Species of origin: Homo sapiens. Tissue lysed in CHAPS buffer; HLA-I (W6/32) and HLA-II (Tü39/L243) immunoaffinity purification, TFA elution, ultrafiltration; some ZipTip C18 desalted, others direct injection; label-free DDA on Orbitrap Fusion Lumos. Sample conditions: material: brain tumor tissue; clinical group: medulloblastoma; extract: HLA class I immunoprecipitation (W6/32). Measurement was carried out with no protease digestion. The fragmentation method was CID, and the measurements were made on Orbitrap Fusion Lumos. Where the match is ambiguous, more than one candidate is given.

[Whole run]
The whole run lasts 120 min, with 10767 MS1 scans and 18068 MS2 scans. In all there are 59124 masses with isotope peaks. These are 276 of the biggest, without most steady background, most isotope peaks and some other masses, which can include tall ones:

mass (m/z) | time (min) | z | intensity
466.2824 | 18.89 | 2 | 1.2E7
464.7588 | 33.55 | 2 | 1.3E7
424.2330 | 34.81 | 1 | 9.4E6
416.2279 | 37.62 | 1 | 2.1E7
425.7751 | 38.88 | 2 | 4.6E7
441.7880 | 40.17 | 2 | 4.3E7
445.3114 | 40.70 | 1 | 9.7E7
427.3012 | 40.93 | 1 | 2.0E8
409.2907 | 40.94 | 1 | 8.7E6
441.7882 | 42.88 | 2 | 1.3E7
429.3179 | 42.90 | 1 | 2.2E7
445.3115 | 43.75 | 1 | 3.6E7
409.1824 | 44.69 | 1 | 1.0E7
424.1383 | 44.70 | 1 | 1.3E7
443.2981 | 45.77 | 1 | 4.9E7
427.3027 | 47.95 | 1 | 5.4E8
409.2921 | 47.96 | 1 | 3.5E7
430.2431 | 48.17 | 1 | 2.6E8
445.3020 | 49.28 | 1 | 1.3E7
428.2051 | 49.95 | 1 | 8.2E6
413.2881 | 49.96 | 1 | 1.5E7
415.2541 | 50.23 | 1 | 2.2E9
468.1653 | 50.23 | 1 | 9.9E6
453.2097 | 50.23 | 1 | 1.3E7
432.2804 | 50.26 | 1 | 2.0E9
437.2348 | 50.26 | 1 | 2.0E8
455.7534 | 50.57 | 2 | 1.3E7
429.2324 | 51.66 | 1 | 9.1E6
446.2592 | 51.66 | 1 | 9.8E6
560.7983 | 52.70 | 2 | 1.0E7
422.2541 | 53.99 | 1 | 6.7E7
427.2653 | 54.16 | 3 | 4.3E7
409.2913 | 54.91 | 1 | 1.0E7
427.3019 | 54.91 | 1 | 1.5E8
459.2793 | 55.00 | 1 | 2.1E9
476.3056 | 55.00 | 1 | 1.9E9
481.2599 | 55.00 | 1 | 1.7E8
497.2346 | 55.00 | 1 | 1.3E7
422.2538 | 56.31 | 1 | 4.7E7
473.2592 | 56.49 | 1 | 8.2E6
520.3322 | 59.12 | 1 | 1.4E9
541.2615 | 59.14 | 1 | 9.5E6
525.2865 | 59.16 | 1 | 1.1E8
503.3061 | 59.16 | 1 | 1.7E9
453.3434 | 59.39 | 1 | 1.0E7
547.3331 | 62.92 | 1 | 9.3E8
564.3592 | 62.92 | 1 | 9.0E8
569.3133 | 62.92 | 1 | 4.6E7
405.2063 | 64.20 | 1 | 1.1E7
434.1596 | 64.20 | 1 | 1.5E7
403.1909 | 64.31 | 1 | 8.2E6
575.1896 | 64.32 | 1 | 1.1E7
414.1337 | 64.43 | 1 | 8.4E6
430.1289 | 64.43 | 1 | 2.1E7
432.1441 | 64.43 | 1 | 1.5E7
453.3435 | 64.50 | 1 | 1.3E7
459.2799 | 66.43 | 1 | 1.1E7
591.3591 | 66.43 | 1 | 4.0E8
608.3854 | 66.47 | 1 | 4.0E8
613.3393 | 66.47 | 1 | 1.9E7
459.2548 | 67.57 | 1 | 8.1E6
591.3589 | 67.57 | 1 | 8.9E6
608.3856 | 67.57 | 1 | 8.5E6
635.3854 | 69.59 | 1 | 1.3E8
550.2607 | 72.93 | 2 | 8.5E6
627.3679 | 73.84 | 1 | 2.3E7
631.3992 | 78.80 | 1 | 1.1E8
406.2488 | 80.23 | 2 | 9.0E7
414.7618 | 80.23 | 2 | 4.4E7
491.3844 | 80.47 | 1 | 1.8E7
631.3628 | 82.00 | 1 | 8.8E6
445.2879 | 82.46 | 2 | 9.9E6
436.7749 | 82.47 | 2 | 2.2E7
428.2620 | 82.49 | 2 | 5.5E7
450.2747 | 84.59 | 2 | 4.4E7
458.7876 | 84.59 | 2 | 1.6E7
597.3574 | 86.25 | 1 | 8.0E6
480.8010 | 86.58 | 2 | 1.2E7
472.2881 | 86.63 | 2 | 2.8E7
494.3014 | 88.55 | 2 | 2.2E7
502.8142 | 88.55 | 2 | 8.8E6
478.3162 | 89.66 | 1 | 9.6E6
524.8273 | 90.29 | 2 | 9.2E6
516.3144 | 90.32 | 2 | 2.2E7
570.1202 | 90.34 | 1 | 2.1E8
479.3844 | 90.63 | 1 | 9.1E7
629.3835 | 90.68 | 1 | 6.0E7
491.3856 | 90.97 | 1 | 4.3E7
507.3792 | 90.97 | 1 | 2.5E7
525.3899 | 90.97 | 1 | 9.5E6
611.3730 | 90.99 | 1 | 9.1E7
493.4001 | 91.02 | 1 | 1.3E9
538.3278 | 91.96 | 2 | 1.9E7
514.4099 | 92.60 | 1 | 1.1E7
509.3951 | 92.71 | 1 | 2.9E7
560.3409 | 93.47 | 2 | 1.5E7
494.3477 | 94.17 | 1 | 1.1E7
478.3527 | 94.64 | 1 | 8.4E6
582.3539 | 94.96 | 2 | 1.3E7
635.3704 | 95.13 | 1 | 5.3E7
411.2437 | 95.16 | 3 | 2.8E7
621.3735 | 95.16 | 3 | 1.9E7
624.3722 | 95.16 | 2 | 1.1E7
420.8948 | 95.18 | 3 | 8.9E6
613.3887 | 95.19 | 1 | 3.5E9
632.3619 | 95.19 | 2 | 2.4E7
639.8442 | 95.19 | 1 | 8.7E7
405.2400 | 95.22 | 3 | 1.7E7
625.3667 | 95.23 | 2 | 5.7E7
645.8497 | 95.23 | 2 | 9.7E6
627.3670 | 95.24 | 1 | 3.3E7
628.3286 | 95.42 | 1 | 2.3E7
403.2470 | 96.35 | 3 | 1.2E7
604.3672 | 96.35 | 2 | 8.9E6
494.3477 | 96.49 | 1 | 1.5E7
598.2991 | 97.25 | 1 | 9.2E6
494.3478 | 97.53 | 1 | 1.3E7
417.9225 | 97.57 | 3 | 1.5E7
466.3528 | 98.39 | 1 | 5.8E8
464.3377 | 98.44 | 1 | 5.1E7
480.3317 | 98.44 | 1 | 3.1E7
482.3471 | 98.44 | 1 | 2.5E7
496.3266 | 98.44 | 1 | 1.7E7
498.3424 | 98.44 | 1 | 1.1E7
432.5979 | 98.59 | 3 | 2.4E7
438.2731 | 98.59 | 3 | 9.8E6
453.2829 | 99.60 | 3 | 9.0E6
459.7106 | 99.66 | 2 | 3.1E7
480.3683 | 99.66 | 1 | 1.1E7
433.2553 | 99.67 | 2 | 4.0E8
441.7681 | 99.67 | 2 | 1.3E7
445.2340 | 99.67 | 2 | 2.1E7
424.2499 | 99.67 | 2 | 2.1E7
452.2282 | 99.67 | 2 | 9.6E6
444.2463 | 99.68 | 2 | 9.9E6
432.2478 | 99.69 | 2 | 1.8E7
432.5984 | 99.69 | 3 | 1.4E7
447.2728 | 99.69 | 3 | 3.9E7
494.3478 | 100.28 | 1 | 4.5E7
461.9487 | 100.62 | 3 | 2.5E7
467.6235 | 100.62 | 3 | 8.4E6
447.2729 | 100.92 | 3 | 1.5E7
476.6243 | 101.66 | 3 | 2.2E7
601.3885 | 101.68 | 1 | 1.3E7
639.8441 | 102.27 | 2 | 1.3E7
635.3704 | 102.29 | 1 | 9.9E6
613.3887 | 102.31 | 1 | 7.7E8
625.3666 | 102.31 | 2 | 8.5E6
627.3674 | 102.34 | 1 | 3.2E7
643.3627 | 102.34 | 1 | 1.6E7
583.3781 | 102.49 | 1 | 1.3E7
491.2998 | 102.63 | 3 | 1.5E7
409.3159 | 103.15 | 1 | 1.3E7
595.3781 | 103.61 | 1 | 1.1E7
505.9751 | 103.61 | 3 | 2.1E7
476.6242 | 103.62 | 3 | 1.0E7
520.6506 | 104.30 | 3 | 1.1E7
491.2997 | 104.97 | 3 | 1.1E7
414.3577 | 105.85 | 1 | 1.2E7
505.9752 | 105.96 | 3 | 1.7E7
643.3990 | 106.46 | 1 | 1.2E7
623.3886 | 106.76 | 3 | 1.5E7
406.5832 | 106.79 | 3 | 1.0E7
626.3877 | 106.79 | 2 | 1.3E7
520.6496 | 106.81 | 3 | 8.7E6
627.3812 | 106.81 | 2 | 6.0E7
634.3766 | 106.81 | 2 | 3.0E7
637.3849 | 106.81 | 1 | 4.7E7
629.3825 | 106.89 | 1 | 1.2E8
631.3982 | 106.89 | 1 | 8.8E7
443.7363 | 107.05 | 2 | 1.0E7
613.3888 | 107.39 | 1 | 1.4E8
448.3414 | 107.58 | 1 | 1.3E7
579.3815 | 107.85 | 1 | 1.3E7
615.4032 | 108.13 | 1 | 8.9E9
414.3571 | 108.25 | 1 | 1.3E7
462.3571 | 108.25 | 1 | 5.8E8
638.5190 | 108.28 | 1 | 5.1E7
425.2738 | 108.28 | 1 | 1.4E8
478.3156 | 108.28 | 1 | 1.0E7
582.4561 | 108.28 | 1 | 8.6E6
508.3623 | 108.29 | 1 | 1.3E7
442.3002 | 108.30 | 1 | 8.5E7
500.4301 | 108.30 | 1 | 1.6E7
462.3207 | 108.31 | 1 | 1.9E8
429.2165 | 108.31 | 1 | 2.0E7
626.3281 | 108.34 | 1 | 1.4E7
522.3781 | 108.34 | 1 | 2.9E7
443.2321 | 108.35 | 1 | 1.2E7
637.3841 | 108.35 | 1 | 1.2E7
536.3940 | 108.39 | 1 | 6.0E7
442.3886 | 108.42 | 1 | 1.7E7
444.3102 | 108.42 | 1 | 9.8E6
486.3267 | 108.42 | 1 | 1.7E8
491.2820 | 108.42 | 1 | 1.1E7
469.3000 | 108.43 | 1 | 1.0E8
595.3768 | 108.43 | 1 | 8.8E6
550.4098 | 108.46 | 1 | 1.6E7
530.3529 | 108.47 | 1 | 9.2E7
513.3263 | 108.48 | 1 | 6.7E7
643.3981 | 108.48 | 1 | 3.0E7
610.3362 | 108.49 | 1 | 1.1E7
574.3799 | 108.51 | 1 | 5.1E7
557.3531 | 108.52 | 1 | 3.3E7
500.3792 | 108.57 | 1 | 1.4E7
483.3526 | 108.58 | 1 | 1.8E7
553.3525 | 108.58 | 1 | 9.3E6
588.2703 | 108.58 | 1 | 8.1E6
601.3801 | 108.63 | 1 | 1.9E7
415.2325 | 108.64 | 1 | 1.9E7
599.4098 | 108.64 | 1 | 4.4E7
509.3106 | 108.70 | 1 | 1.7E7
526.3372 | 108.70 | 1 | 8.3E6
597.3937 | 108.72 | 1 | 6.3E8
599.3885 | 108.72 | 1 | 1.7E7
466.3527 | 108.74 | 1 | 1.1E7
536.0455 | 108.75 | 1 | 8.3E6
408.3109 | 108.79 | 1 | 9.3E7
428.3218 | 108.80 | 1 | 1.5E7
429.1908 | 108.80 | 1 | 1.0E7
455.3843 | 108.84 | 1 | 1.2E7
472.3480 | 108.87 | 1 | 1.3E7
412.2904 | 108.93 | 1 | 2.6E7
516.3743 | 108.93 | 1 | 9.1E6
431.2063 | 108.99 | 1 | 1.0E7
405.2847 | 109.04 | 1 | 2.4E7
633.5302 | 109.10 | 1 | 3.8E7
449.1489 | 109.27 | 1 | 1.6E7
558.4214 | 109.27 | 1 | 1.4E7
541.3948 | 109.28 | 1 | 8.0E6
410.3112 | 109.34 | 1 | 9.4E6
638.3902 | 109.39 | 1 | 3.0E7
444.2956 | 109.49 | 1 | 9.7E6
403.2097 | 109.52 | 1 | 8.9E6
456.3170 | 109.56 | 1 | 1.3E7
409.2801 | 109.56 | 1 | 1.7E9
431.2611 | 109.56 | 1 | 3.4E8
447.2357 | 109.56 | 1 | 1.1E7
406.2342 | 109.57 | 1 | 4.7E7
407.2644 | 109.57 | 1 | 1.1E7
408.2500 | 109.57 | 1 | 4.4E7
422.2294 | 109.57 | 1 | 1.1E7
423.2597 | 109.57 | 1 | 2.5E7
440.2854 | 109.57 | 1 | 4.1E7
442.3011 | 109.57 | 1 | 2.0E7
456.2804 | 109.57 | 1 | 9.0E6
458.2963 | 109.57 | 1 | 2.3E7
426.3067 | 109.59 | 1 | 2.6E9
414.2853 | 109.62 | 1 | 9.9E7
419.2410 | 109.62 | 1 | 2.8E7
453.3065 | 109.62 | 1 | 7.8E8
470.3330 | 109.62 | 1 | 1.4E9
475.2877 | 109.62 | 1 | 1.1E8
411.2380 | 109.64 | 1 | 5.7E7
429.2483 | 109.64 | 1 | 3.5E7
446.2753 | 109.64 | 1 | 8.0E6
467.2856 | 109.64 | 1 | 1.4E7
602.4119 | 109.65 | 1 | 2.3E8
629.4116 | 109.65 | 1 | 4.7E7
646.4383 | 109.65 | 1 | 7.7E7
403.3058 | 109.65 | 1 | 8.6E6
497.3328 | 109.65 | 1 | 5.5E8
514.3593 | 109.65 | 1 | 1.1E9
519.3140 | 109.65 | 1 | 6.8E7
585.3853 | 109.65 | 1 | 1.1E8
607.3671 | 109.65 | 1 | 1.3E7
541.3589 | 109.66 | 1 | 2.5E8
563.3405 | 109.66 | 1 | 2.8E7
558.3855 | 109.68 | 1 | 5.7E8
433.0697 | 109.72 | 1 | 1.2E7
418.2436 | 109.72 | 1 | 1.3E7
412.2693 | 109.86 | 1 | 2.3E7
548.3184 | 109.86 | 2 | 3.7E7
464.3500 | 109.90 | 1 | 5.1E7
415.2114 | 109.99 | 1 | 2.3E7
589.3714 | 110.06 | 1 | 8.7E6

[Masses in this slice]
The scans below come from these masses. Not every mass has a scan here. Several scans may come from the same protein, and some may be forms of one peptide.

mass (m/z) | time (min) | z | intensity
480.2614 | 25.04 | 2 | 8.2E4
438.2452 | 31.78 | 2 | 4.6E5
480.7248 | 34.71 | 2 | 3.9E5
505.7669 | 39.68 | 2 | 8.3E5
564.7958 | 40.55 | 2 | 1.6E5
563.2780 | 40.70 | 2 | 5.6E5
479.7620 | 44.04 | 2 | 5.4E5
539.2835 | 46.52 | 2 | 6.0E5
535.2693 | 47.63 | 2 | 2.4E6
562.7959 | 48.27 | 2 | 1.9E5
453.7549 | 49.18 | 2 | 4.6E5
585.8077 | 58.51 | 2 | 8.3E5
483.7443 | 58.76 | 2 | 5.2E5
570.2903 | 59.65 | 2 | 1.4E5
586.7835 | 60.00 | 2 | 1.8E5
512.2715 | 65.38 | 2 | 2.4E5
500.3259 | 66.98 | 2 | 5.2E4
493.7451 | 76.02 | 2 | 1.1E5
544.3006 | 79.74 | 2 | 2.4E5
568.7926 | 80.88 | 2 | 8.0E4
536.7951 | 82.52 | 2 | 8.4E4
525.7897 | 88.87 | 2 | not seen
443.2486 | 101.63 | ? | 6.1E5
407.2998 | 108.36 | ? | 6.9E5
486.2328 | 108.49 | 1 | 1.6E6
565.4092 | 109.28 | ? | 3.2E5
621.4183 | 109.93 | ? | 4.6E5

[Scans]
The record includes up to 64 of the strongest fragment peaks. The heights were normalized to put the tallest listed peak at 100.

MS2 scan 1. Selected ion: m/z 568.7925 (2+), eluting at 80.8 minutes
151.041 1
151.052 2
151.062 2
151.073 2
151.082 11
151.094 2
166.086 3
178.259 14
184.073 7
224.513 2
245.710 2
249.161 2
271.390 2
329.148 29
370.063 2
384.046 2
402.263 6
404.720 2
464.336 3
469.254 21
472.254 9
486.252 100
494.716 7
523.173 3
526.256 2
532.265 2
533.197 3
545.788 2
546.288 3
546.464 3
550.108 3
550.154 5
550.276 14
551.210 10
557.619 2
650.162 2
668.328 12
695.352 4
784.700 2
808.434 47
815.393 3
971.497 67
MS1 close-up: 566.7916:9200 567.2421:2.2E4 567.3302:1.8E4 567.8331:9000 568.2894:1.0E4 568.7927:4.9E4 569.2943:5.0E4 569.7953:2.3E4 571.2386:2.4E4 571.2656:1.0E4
Fragment assignments:
mz,ion
166.086,y1
329.148,y2
404.720,b7(2+)
469.254,b4
486.252,b8(2+)
668.328,y5
695.352,b6
808.434,b7
815.393,y6
971.497,b8
Peptide candidates:
  LHAFPELYF (confidence 0.99)

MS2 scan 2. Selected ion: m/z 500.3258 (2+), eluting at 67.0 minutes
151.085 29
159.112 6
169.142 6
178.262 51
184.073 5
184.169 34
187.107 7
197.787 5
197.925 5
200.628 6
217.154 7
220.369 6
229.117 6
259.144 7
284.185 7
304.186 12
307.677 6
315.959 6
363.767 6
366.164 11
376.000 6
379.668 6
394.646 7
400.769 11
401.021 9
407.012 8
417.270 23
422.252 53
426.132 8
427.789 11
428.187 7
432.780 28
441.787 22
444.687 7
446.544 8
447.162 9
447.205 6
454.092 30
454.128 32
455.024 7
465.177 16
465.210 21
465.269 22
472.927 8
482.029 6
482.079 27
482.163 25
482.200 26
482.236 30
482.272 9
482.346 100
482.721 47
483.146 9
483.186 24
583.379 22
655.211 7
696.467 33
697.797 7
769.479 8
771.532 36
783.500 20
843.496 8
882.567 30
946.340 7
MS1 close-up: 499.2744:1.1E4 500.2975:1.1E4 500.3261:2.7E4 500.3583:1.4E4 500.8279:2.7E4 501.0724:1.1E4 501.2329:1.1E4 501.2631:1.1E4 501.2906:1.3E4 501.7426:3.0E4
Fragment assignments:
mz,ion
217.154,y2
229.117,b2
304.186,y3
417.270,y4
432.780,b8-H2O(2+)
441.787,b8(2+)
583.379,b5
696.467,b6
771.532,y7
783.500,b7
882.567,b8
Peptide candidates:
  VEKILLSVV (confidence 0.98)

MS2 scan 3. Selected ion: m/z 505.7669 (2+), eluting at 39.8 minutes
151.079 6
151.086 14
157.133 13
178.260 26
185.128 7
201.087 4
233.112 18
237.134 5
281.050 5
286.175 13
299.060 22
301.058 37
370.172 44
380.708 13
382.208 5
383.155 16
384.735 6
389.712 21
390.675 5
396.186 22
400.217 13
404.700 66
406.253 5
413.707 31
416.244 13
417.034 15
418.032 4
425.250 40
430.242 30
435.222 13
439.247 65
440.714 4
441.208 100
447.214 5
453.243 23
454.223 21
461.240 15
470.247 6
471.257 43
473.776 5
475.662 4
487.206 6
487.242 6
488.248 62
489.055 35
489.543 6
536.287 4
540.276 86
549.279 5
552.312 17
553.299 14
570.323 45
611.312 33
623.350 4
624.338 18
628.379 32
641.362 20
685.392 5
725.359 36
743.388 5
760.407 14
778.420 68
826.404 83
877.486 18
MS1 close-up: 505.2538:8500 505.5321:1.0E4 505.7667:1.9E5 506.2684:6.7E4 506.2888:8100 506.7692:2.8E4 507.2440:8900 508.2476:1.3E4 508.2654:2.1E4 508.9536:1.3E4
Fragment assignments:
mz,ion
157.133,a2
185.128,b2
233.112,y2
237.134,int. HV
286.175,b3
370.172,y3
380.708,b8-H2O(2+)
382.208,b4-H2O
389.712,b8(2+)
400.217,b4
404.700,y8-H2O(2+)
413.707,y8(2+)
430.242,b9-H2O(2+)
439.247,b9(2+)
441.208,y4
453.243,b5-H2O
461.240,y9-H2O(2+)
470.247,y9(2+)
471.257,b5
540.276,y5
552.312,b6-H2O
553.299,b6-NH3
570.323,b6
611.312,y6
623.350,b7-H2O
624.338,b7-NH3
641.362,b7
725.359,y7
760.407,b8-H2O
778.420,b8
826.404,y8
877.486,b9
Peptide candidates:
  ALTNAVAHVD (confidence 0.99)

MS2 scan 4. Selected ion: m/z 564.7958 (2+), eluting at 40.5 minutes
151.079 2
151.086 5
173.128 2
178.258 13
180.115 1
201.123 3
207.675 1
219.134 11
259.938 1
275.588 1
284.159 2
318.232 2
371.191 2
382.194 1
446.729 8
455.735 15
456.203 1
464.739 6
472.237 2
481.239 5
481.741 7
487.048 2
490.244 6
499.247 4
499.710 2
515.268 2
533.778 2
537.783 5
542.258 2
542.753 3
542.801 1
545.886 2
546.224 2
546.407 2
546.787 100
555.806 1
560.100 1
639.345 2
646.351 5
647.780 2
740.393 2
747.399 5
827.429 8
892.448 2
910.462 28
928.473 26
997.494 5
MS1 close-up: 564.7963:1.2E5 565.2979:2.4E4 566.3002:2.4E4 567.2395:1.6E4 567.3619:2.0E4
Fragment assignments:
mz,ion
173.128,a2
201.123,b2
219.134,y2
284.159,b3-H2O
371.191,b4-H2O
382.194,y3
446.729,b8-H2O(2+)
455.735,b8(2+)
464.739,y8(2+)
472.237,b5-H2O
499.247,b9(2+)
515.268,y9(2+)
639.345,y5
646.351,b6
740.393,y6
747.399,b7
827.429,y7
892.448,b8-H2O
910.462,b8
928.473,y8
997.494,b9
Peptide candidates:
  VTTSTRTYSL (confidence 0.99)

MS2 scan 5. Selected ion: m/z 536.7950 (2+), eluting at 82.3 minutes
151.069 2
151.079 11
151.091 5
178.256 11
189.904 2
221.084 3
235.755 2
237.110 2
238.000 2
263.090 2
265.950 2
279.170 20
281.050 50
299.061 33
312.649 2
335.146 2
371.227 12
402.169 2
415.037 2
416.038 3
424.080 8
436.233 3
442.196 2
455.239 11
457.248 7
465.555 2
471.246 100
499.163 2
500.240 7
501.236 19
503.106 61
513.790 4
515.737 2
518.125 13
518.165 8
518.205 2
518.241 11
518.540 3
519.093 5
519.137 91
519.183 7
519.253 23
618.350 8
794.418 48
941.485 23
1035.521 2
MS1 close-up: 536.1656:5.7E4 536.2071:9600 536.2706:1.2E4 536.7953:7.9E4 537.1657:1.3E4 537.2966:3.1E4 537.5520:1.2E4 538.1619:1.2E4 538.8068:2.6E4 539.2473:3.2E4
Fragment assignments:
mz,ion
279.170,y2
455.239,b4
471.246,b8(2+)
618.350,y5
794.418,b7
941.485,b8
Peptide candidates:
  VHAFPELFL (confidence 0.55)

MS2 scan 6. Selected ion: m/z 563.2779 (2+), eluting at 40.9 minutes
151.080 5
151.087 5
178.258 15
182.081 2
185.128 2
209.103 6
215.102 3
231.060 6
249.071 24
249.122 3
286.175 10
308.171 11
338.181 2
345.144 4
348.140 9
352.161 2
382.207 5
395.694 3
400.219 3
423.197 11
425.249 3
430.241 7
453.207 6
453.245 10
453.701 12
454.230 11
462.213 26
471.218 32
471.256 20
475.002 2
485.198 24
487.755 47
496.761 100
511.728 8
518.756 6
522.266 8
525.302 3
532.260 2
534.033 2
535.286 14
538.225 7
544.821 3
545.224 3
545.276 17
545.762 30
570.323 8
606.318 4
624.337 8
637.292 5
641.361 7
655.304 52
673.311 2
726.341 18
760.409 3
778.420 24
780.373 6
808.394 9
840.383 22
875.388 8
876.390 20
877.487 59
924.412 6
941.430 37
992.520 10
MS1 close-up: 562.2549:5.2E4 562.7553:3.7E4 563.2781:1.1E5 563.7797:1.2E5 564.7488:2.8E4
Compared with scan 3, the neutral mass is about 115.02 Da heavier. Recurring here: scan 3's b2, b3, b4, b5, b6, b7, b8 and b9. Moved by the same mass, divided by the ion's charge: scan 3's b9(2+) to 496.761 (b10(2+) here), y2 to 348.140 (y3 here), y3 to 485.198 (y4 here), y5 to 655.304 (y6 here), y6 to 726.341 (y7 here).
Fragment assignments:
mz,ion
185.128,b2
209.103,int. AH
215.102,int. VD
231.060,y2-H2O
249.071,y2
286.175,b3
308.171,int. VAH
348.140,y3
352.161,int. HVD
382.207,b4-H2O
400.219,b4
423.197,int. AHVD
430.241,b9-H2O(2+)
453.245,b5-H2O
454.230,b5-NH3
462.213,y9-H2O(2+)
471.218,y9(2+)
471.256,b5
485.198,y4
487.755,b10-H2O(2+)
496.761,b10(2+)
518.756,y10-H2O(2+)
538.225,y5-H2O
570.323,b6
624.337,b7-NH3
637.292,y6-H2O
641.361,b7
655.304,y6
726.341,y7
760.409,b8-H2O
778.420,b8
840.383,y8
877.487,b9
924.412,y9-NH3
941.430,y9
992.520,b10
Peptide candidates:
  ALTNAVAHVDD (confidence 0.99)

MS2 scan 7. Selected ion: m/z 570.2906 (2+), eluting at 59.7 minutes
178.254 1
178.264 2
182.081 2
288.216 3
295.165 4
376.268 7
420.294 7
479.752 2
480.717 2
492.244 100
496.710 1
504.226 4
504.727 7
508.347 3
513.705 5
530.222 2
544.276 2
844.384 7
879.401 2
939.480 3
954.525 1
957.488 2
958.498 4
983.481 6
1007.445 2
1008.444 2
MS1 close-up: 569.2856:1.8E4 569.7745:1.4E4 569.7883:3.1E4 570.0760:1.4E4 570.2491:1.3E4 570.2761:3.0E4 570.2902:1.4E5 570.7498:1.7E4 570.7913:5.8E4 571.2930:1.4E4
Fragment assignments:
mz,ion
182.081,y1
479.752,b9(2+)
492.244,y8(2+)
544.276,y4
958.498,b9
983.481,y8
Peptide candidates:
  GVPDNIKSFY (confidence 0.90)

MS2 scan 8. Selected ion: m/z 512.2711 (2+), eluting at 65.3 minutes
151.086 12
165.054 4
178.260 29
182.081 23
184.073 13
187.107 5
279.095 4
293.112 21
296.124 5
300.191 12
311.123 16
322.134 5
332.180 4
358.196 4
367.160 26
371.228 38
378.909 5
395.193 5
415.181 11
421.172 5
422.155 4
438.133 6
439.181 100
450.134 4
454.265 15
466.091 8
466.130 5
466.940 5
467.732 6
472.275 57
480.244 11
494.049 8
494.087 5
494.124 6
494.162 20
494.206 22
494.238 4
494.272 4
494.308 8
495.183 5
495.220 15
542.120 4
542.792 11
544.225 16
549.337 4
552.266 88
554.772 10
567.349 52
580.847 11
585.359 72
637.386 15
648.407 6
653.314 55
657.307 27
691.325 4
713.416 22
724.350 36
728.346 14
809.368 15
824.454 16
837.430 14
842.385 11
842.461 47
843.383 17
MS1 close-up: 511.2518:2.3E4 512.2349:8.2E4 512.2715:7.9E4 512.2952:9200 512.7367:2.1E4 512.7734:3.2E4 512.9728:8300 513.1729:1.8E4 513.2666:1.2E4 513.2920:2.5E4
Fragment assignments:
mz,ion
182.081,y1
187.107,b2
293.112,y2-H2O
300.191,b3
311.123,y2
371.228,b4
421.172,y3-H2O
422.155,y3-NH3
439.181,y3
454.265,b5-H2O
472.275,b5
552.266,y4
567.349,b6-H2O
585.359,b6
653.314,y5
713.416,b7
724.350,y6
824.454,b8-H2O
837.430,y7
842.461,b8
Peptide candidates:
  SVIATIQEY (confidence 0.99)
Likely co-fragmented peptide: DVAEEIANY (2+, m/z 512.23): y2 296.124, y3 367.160, b4 415.181, y4 480.244, b5 544.225, b6 657.307, b7 728.346, y7 809.368, b8 842.385

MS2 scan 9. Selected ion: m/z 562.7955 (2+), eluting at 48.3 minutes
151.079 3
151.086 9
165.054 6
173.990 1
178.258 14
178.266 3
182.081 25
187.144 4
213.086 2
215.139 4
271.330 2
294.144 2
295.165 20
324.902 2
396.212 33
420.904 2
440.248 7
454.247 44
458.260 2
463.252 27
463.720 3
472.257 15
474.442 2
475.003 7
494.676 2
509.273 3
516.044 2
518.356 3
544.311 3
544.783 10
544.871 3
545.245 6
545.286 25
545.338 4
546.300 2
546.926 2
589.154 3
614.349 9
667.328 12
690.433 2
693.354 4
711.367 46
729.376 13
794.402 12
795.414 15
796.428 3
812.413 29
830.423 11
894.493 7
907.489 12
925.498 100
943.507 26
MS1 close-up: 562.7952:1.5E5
Fragment assignments:
mz,ion
182.081,y1
187.144,int. TL-CO
213.086,b2-H2O
215.139,int. TL
295.165,y2
396.212,y3
440.248,b4-H2O
458.260,b4
463.252,b9-H2O(2+)
472.257,b9(2+)
667.328,y6
711.367,b7-H2O
729.376,b7
812.413,b8-H2O
830.423,b8
894.493,y8
925.498,b9-H2O
943.507,b9
Peptide candidates:
  ETVKDGVTLY (confidence 0.99)

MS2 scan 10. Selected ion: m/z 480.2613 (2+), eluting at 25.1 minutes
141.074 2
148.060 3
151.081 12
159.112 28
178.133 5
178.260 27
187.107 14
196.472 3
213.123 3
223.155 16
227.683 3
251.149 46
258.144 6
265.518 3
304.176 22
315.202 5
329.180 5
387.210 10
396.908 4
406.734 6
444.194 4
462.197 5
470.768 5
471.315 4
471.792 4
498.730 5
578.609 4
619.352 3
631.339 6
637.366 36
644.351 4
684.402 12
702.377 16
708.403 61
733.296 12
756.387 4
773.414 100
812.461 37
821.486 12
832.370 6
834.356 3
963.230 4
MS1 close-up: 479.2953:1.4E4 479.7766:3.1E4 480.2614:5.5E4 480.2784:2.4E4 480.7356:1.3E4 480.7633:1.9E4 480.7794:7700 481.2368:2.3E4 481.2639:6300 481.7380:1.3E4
Fragment assignments:
mz,ion
148.060,y1
159.112,a2
187.107,b2
258.144,b3
329.180,b4
387.210,y7(2+)
406.734,b8(2+)
631.339,y5
684.402,b7
702.377,y6
756.387,y7-NH3
773.414,y7
812.461,b8
Peptide candidates:
  SVAAKNLQE (confidence 0.98)

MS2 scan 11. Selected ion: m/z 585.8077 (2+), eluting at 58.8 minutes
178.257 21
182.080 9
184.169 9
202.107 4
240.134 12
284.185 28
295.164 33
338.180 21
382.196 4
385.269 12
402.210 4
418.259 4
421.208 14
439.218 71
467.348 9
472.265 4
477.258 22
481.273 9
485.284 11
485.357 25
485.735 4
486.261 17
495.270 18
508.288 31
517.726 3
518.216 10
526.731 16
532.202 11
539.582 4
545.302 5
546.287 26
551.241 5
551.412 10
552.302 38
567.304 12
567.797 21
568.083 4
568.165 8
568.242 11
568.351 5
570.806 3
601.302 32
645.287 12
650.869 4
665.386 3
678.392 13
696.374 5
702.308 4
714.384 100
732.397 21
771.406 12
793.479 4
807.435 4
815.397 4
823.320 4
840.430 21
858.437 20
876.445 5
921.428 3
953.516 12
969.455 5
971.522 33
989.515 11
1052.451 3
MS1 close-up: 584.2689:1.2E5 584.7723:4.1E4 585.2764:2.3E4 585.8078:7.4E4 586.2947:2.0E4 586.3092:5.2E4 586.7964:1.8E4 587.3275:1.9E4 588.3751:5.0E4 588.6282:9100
Fragment assignments:
mz,ion
182.080,y1
295.164,y2
382.196,y3
421.208,y4-H2O
439.218,y4
486.261,b9-H2O(2+)
495.270,b9(2+)
552.302,y5
601.302,b5-H2O
665.386,y6
714.384,b6-H2O
732.397,b6
771.406,b7-H2O
793.479,y7
858.437,b8-H2O
876.445,b8
971.522,b9-H2O
Peptide candidates:
  ETM[+15.9949]KILGSLY (confidence 0.99)

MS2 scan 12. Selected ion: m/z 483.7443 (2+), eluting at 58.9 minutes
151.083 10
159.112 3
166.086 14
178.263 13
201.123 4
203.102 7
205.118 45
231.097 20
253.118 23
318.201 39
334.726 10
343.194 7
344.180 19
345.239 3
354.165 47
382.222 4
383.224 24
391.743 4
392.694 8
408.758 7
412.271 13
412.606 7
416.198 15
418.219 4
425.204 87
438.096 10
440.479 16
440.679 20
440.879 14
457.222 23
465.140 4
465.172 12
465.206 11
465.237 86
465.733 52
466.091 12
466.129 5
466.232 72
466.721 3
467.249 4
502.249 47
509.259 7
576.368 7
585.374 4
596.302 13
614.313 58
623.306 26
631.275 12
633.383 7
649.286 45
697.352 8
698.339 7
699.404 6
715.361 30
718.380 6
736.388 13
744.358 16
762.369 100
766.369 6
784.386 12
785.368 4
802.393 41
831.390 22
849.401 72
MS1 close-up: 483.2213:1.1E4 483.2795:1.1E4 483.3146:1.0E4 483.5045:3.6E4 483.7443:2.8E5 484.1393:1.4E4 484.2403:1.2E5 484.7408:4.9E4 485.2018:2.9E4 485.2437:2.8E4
Fragment assignments:
mz,ion
201.123,int. IS
203.102,a2
205.118,y2
231.097,b2
318.201,y3
344.180,b3
465.237,y4
502.249,b5
623.306,y6
631.275,b6-H2O
649.286,b6
718.380,y7-H2O
736.388,y7
744.358,b7-H2O
762.369,b7
831.390,b8-H2O
849.401,b8
Peptide candidates:
  TEIGTM[+15.9949]ISV (confidence 0.99)

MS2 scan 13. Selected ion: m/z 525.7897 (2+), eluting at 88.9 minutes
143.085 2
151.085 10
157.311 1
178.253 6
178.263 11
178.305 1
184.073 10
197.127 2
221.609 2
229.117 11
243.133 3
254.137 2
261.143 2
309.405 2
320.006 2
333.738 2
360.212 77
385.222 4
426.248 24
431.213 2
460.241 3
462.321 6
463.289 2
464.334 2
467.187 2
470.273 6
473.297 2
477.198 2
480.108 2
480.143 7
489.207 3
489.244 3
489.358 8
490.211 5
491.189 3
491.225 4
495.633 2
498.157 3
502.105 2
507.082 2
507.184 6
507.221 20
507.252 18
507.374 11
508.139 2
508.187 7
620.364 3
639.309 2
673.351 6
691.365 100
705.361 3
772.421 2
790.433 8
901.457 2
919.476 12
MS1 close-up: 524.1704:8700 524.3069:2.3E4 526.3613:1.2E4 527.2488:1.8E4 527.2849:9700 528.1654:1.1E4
Fragment assignments:
mz,ion
229.117,int. VE
243.133,y2-H2O
261.143,y2
360.212,y3
431.213,b4
473.297,y4
620.364,y5
673.351,b6-H2O
691.365,b6
772.421,b7-H2O
790.433,b7
901.457,b8-H2O
919.476,b8
Peptide candidates:
  TETVFIVEI (confidence 0.99)

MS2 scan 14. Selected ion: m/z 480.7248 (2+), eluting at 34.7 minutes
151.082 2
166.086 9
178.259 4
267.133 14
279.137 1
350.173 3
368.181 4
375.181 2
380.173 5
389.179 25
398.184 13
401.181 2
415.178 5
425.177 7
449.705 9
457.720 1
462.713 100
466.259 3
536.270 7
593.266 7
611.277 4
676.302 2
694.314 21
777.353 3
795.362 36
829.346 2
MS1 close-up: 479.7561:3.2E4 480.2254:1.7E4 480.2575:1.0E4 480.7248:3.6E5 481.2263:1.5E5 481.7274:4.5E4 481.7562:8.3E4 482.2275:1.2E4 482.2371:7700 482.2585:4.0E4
Fragment assignments:
mz,ion
166.086,y1
267.133,y2
350.173,y3-H2O
368.181,y3
389.179,b8-H2O(2+)
398.184,b8(2+)
425.177,b4
536.270,y5
593.266,b6
676.302,b7-H2O
694.314,b7
777.353,b8-H2O
795.362,b8
Peptide candidates:
  THDAPATTF (confidence 0.99)

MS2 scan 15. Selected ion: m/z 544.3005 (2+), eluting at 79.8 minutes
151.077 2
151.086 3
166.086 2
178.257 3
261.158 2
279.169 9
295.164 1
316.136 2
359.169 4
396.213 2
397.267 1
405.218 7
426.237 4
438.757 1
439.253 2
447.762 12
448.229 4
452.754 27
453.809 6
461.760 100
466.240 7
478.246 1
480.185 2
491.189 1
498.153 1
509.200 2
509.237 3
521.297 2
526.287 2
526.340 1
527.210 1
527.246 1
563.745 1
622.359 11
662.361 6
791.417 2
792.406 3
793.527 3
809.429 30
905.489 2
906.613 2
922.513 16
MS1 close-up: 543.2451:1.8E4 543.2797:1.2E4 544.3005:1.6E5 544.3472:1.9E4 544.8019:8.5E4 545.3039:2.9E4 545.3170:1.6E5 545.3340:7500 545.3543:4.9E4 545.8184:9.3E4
Fragment assignments:
mz,ion
166.086,y1
261.158,y2-H2O
279.169,y2
396.213,b7-H2O(2+)
405.218,b7(2+)
426.237,y3
448.229,b4-H2O
452.754,b8-H2O(2+)
461.760,b8(2+)
466.240,b4
622.359,y5
662.361,b6
791.417,b7-H2O
792.406,b7-NH3
809.429,b7
905.489,b8-NH3
922.513,b8
Peptide candidates:
  QHSIPVFIF (confidence 0.99)

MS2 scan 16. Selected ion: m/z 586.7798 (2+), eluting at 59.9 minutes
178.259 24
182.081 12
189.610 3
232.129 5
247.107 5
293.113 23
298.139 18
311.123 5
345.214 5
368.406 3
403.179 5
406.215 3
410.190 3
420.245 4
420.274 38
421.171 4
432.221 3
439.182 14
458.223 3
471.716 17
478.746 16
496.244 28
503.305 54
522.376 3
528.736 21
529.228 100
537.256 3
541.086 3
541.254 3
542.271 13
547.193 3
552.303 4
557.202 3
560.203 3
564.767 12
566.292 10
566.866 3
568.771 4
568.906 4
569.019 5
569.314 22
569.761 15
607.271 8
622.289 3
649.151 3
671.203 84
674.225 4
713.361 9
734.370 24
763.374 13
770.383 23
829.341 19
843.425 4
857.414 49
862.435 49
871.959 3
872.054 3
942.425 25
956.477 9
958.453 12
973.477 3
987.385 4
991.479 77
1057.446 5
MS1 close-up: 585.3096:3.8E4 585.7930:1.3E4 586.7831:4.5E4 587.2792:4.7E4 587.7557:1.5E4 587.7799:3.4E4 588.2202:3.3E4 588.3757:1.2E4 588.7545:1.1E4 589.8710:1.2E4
Fragment assignments:
mz,ion
182.081,y1
293.113,y2-H2O
298.139,b3-H2O
311.123,y2
403.179,b4
410.190,y3
478.746,y8(2+)
496.244,b9(2+)
566.292,y4
607.271,b6
713.361,y5
763.374,b7
770.383,y6
857.414,y7
862.435,b8
956.477,y8
973.477,b9-H2O
991.479,b9
Peptide candidates:
  DTVSGFRVEY (confidence 0.99)
Likely co-fragmented peptide: DVKDYIQEY (2+, m/z 586.78): y3 439.182, b4 458.223, b6 734.370, y7 958.453

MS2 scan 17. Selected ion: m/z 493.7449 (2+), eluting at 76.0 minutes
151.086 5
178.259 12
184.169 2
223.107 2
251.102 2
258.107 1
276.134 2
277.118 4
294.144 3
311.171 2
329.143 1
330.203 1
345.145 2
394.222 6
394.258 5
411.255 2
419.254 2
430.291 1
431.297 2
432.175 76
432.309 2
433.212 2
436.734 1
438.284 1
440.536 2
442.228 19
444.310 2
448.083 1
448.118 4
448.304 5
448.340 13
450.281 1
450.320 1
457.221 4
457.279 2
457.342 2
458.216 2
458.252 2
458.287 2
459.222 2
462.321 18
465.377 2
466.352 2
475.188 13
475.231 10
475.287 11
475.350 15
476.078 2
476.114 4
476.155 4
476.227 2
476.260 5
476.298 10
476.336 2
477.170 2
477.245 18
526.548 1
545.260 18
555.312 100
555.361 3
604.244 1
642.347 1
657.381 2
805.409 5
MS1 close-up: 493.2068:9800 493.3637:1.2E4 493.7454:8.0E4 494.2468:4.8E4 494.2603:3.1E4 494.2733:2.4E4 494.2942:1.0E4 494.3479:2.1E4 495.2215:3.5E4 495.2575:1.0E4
Fragment assignments:
mz,ion
223.107,int. SY-CO
251.102,int. SY
258.107,b3
329.143,b4
345.145,y2
432.175,y3
442.228,b5
545.260,y4
555.312,b6
642.347,b7
805.409,b8
Peptide candidates:
  DAAALISYY (confidence 0.98)

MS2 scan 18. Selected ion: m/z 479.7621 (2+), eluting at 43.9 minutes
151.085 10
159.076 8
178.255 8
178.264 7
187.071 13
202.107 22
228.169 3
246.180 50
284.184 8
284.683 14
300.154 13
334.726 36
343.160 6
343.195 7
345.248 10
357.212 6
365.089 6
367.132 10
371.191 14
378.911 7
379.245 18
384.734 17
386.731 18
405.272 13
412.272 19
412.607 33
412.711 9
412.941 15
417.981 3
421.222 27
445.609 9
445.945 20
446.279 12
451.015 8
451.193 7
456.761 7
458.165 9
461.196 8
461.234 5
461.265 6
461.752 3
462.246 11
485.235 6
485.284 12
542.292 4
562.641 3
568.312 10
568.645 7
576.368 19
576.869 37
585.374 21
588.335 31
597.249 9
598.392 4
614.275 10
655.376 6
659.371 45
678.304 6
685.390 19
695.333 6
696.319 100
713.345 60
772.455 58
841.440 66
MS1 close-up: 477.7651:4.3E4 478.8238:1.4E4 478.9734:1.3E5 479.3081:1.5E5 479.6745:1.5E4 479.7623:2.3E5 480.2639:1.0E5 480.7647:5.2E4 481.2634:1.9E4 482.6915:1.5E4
Fragment assignments:
mz,ion
159.076,a2
187.071,b2
228.169,y2-H2O
246.180,y2
300.154,b3
343.160,int. NEV
343.195,a4
345.248,y3
357.212,int. EVK
371.191,b4
386.731,y7(2+)
412.711,b8-NH3(2+)
421.222,b8(2+)
485.235,b5
588.335,y5
597.249,b6-NH3
614.275,b6
659.371,y6
695.333,b7-H2O
696.319,b7-NH3
713.345,b7
772.455,y7
841.440,b8
Peptide candidates:
  GELANEVKV (confidence 0.99)

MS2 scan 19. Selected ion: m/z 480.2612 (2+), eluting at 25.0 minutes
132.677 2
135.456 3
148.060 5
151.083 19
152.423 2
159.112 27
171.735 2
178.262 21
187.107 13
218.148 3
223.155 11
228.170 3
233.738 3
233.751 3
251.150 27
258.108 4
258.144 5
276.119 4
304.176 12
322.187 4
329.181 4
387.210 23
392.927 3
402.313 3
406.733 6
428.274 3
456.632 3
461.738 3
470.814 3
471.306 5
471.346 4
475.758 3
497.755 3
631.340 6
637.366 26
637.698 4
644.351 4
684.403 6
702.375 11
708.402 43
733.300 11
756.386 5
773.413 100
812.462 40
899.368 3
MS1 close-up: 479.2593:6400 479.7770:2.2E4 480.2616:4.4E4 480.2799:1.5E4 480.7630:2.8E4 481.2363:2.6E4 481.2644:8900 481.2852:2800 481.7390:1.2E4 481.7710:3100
Same precursor as scan 10 and at about the same time. The peaks in common include scan 10's b7, b8, b8(2+), y1, y5, y6, y7 and y7(2+).
Fragment assignments:
mz,ion
148.060,y1
159.112,a2
187.107,b2
258.108,y2-H2O
258.144,b3
276.119,y2
329.181,b4
387.210,y7(2+)
406.733,b8(2+)
631.340,y5
684.403,b7
702.375,y6
756.386,y7-NH3
773.413,y7
812.462,b8
Peptide candidates:
  SVAAKNLQE (confidence 0.99)

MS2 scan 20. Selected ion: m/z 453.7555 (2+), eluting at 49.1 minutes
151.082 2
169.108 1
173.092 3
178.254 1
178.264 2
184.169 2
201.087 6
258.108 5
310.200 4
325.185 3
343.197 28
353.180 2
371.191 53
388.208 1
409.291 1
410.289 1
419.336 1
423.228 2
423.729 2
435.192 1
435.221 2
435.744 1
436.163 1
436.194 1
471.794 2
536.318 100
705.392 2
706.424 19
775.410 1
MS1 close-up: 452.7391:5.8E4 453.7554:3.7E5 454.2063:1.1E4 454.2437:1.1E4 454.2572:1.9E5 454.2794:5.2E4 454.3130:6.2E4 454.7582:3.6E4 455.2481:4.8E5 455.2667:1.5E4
Fragment assignments:
mz,ion
173.092,a2
201.087,b2
258.108,b3
343.197,a4
353.180,b4-H2O
371.191,b4
388.208,b8(2+)
536.318,y5
706.424,y7
775.410,b8
Peptide candidates:
  AEGIPAHVI (confidence 0.95)

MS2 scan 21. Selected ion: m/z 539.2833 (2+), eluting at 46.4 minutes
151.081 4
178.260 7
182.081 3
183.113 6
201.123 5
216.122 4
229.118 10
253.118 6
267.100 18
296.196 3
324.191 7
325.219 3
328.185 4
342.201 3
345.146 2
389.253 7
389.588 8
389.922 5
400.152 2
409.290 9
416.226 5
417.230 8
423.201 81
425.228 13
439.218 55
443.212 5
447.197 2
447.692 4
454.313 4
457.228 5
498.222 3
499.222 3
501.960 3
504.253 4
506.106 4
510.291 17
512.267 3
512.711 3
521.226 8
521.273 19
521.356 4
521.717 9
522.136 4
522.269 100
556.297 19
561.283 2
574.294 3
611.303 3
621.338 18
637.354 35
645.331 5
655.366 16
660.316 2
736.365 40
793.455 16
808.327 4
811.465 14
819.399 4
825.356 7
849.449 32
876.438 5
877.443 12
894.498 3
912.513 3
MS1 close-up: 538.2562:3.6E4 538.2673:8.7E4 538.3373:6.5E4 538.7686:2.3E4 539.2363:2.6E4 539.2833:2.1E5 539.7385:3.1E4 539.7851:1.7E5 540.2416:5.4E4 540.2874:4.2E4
Fragment assignments:
mz,ion
201.123,a2
229.118,b2
267.100,y2
324.191,b3-H2O
328.185,int. VID
342.201,b3
416.226,y7-H2O(2+)
423.201,y3
425.228,y7(2+)
439.218,b4-H2O
457.228,b4
522.269,y4
556.297,b5
621.338,y5
637.354,b6-H2O
655.366,b6
736.365,y6
793.455,b7-H2O
811.465,b7
849.449,y7
894.498,b8-H2O
912.513,b8
Peptide candidates:
  EVIDVVRTM[+15.9949] (confidence 0.99)

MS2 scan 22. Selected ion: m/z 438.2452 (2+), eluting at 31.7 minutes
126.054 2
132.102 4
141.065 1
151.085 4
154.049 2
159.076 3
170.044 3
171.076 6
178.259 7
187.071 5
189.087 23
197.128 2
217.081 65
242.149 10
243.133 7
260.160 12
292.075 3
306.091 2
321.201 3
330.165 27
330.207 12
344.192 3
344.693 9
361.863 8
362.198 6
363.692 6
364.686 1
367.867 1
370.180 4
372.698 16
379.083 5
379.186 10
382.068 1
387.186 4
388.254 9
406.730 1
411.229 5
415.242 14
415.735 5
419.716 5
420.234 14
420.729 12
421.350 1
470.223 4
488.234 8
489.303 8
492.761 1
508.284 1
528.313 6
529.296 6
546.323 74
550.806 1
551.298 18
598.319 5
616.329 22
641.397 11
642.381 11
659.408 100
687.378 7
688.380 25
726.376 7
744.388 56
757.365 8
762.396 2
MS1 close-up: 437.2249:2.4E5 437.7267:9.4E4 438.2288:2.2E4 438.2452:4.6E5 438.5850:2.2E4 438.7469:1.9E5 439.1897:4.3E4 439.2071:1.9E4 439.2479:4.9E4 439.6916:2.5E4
Fragment assignments:
mz,ion
132.102,y1
141.065,int. GT-H2O
159.076,int. GT
189.087,a2
217.081,b2
242.149,y2-H2O
243.133,y2-NH3
260.160,y2
321.201,y6-H2O(2+)
330.165,b3
330.207,y6(2+)
363.692,b7-H2O(2+)
372.698,b7(2+)
387.186,b4
388.254,y3
470.223,b5-H2O
488.234,b5
489.303,y4
528.313,y5-H2O
529.296,y5-NH3
546.323,y5
598.319,b6-H2O
616.329,b6
641.397,y6-H2O
642.381,y6-NH3
659.408,y6
726.376,b7-H2O
744.388,b7
Peptide candidates:
  SEIGTKQI (confidence 0.99)

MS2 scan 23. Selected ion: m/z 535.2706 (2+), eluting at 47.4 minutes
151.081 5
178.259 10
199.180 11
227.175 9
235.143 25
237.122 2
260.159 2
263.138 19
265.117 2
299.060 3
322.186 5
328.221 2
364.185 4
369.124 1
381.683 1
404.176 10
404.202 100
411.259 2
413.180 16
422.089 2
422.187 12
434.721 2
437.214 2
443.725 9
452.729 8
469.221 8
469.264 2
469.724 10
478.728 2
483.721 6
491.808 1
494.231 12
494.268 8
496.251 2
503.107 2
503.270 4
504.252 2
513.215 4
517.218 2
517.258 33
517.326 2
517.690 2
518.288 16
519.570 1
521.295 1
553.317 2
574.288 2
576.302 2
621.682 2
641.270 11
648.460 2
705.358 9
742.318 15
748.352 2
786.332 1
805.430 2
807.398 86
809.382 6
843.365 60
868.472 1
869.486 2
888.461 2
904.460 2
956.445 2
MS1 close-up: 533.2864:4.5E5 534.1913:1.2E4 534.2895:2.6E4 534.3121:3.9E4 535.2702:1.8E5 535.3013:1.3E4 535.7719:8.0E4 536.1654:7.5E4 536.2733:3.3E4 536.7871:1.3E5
Fragment assignments:
mz,ion
199.180,a2
227.175,b2
322.186,y2
328.221,b3
411.259,b4-H2O
413.180,y7-H2O(2+)
422.187,y7(2+)
437.214,y3
443.725,b8-H2O(2+)
452.729,b8(2+)
469.724,y8-H2O(2+)
478.728,y8(2+)
494.231,y4
503.270,precursor-CH4SO(2+)
576.302,b5
641.270,y5
742.318,y6
748.352,b7
843.365,y7
904.460,b8
956.445,y8
Peptide candidates:
  LLTTM[+15.9949]GDRF (confidence 0.99)
Likely co-fragmented peptide: YVPDVTGRY (2+, m/z 535.27): b2 263.138, y4 496.251, b5 574.288, y7 807.398, b8 888.461

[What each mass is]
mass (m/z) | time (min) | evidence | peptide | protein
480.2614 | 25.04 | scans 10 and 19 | SVAAKNLQE | VIM
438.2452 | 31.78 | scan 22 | SEIGTKQI | PRKDC
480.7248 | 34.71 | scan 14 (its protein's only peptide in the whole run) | THDAPATTF | MLXIP (rests on one peptide)
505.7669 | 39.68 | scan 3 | ALTNAVAHVD | HBA1 (or a close relative)
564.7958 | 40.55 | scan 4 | VTTSTRTYSL | VIM
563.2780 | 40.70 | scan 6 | ALTNAVAHVDD | HBA1 (or a close relative)
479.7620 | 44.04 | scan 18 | GELANEVKV | MYH9
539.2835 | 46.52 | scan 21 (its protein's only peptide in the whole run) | EVIDVVRTM[+15.9949] | TAF1L (or a close relative) (rests on one peptide)
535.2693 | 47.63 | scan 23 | LLTTM[+15.9949]GDRF | MYL9 (or a close relative)
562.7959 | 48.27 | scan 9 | ETVKDGVTLY | SMCHD1
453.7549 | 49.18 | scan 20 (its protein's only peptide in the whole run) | AEGIPAHVI | SMOX (rests on one peptide)
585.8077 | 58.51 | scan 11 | ETM[+15.9949]KILGSLY | CTR9
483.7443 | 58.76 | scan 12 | TEIGTM[+15.9949]ISV | PRRC2C
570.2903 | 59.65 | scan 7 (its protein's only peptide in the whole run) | GVPDNIKSFY | DOCK4 (rests on one peptide)
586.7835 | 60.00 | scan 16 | DTVSGFRVEY | FN1
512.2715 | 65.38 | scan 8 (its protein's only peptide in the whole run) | SVIATIQEY | SYNE3 (rests on one peptide)
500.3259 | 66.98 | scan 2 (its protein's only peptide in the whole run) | VEKILLSVV | UBE2G2 (rests on one peptide)
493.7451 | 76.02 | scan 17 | DAAALISYY | SIN3B
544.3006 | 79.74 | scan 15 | QHSIPVFIF | NT5C3A
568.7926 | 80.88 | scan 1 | LHAFPELYF | TRAM1
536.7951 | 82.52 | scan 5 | VHAFPELFL (uncertain) | ATXN10, if the peptide is right
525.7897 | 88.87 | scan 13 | TETVFIVEI | SSR4
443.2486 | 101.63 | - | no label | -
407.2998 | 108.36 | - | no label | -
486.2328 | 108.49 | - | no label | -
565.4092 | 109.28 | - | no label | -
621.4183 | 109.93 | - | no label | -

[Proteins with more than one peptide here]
- Scans 3 and 6: 2 peptides of Hemoglobin subunit alpha (HBA1, P69905). These scans cover residues 66-76 of its 142 residues.
- Scans 4, 10 and 19: 2 peptides of Vimentin (VIM, P08670). These scans cover residues 31-40 and 278-286 of its 466 residues.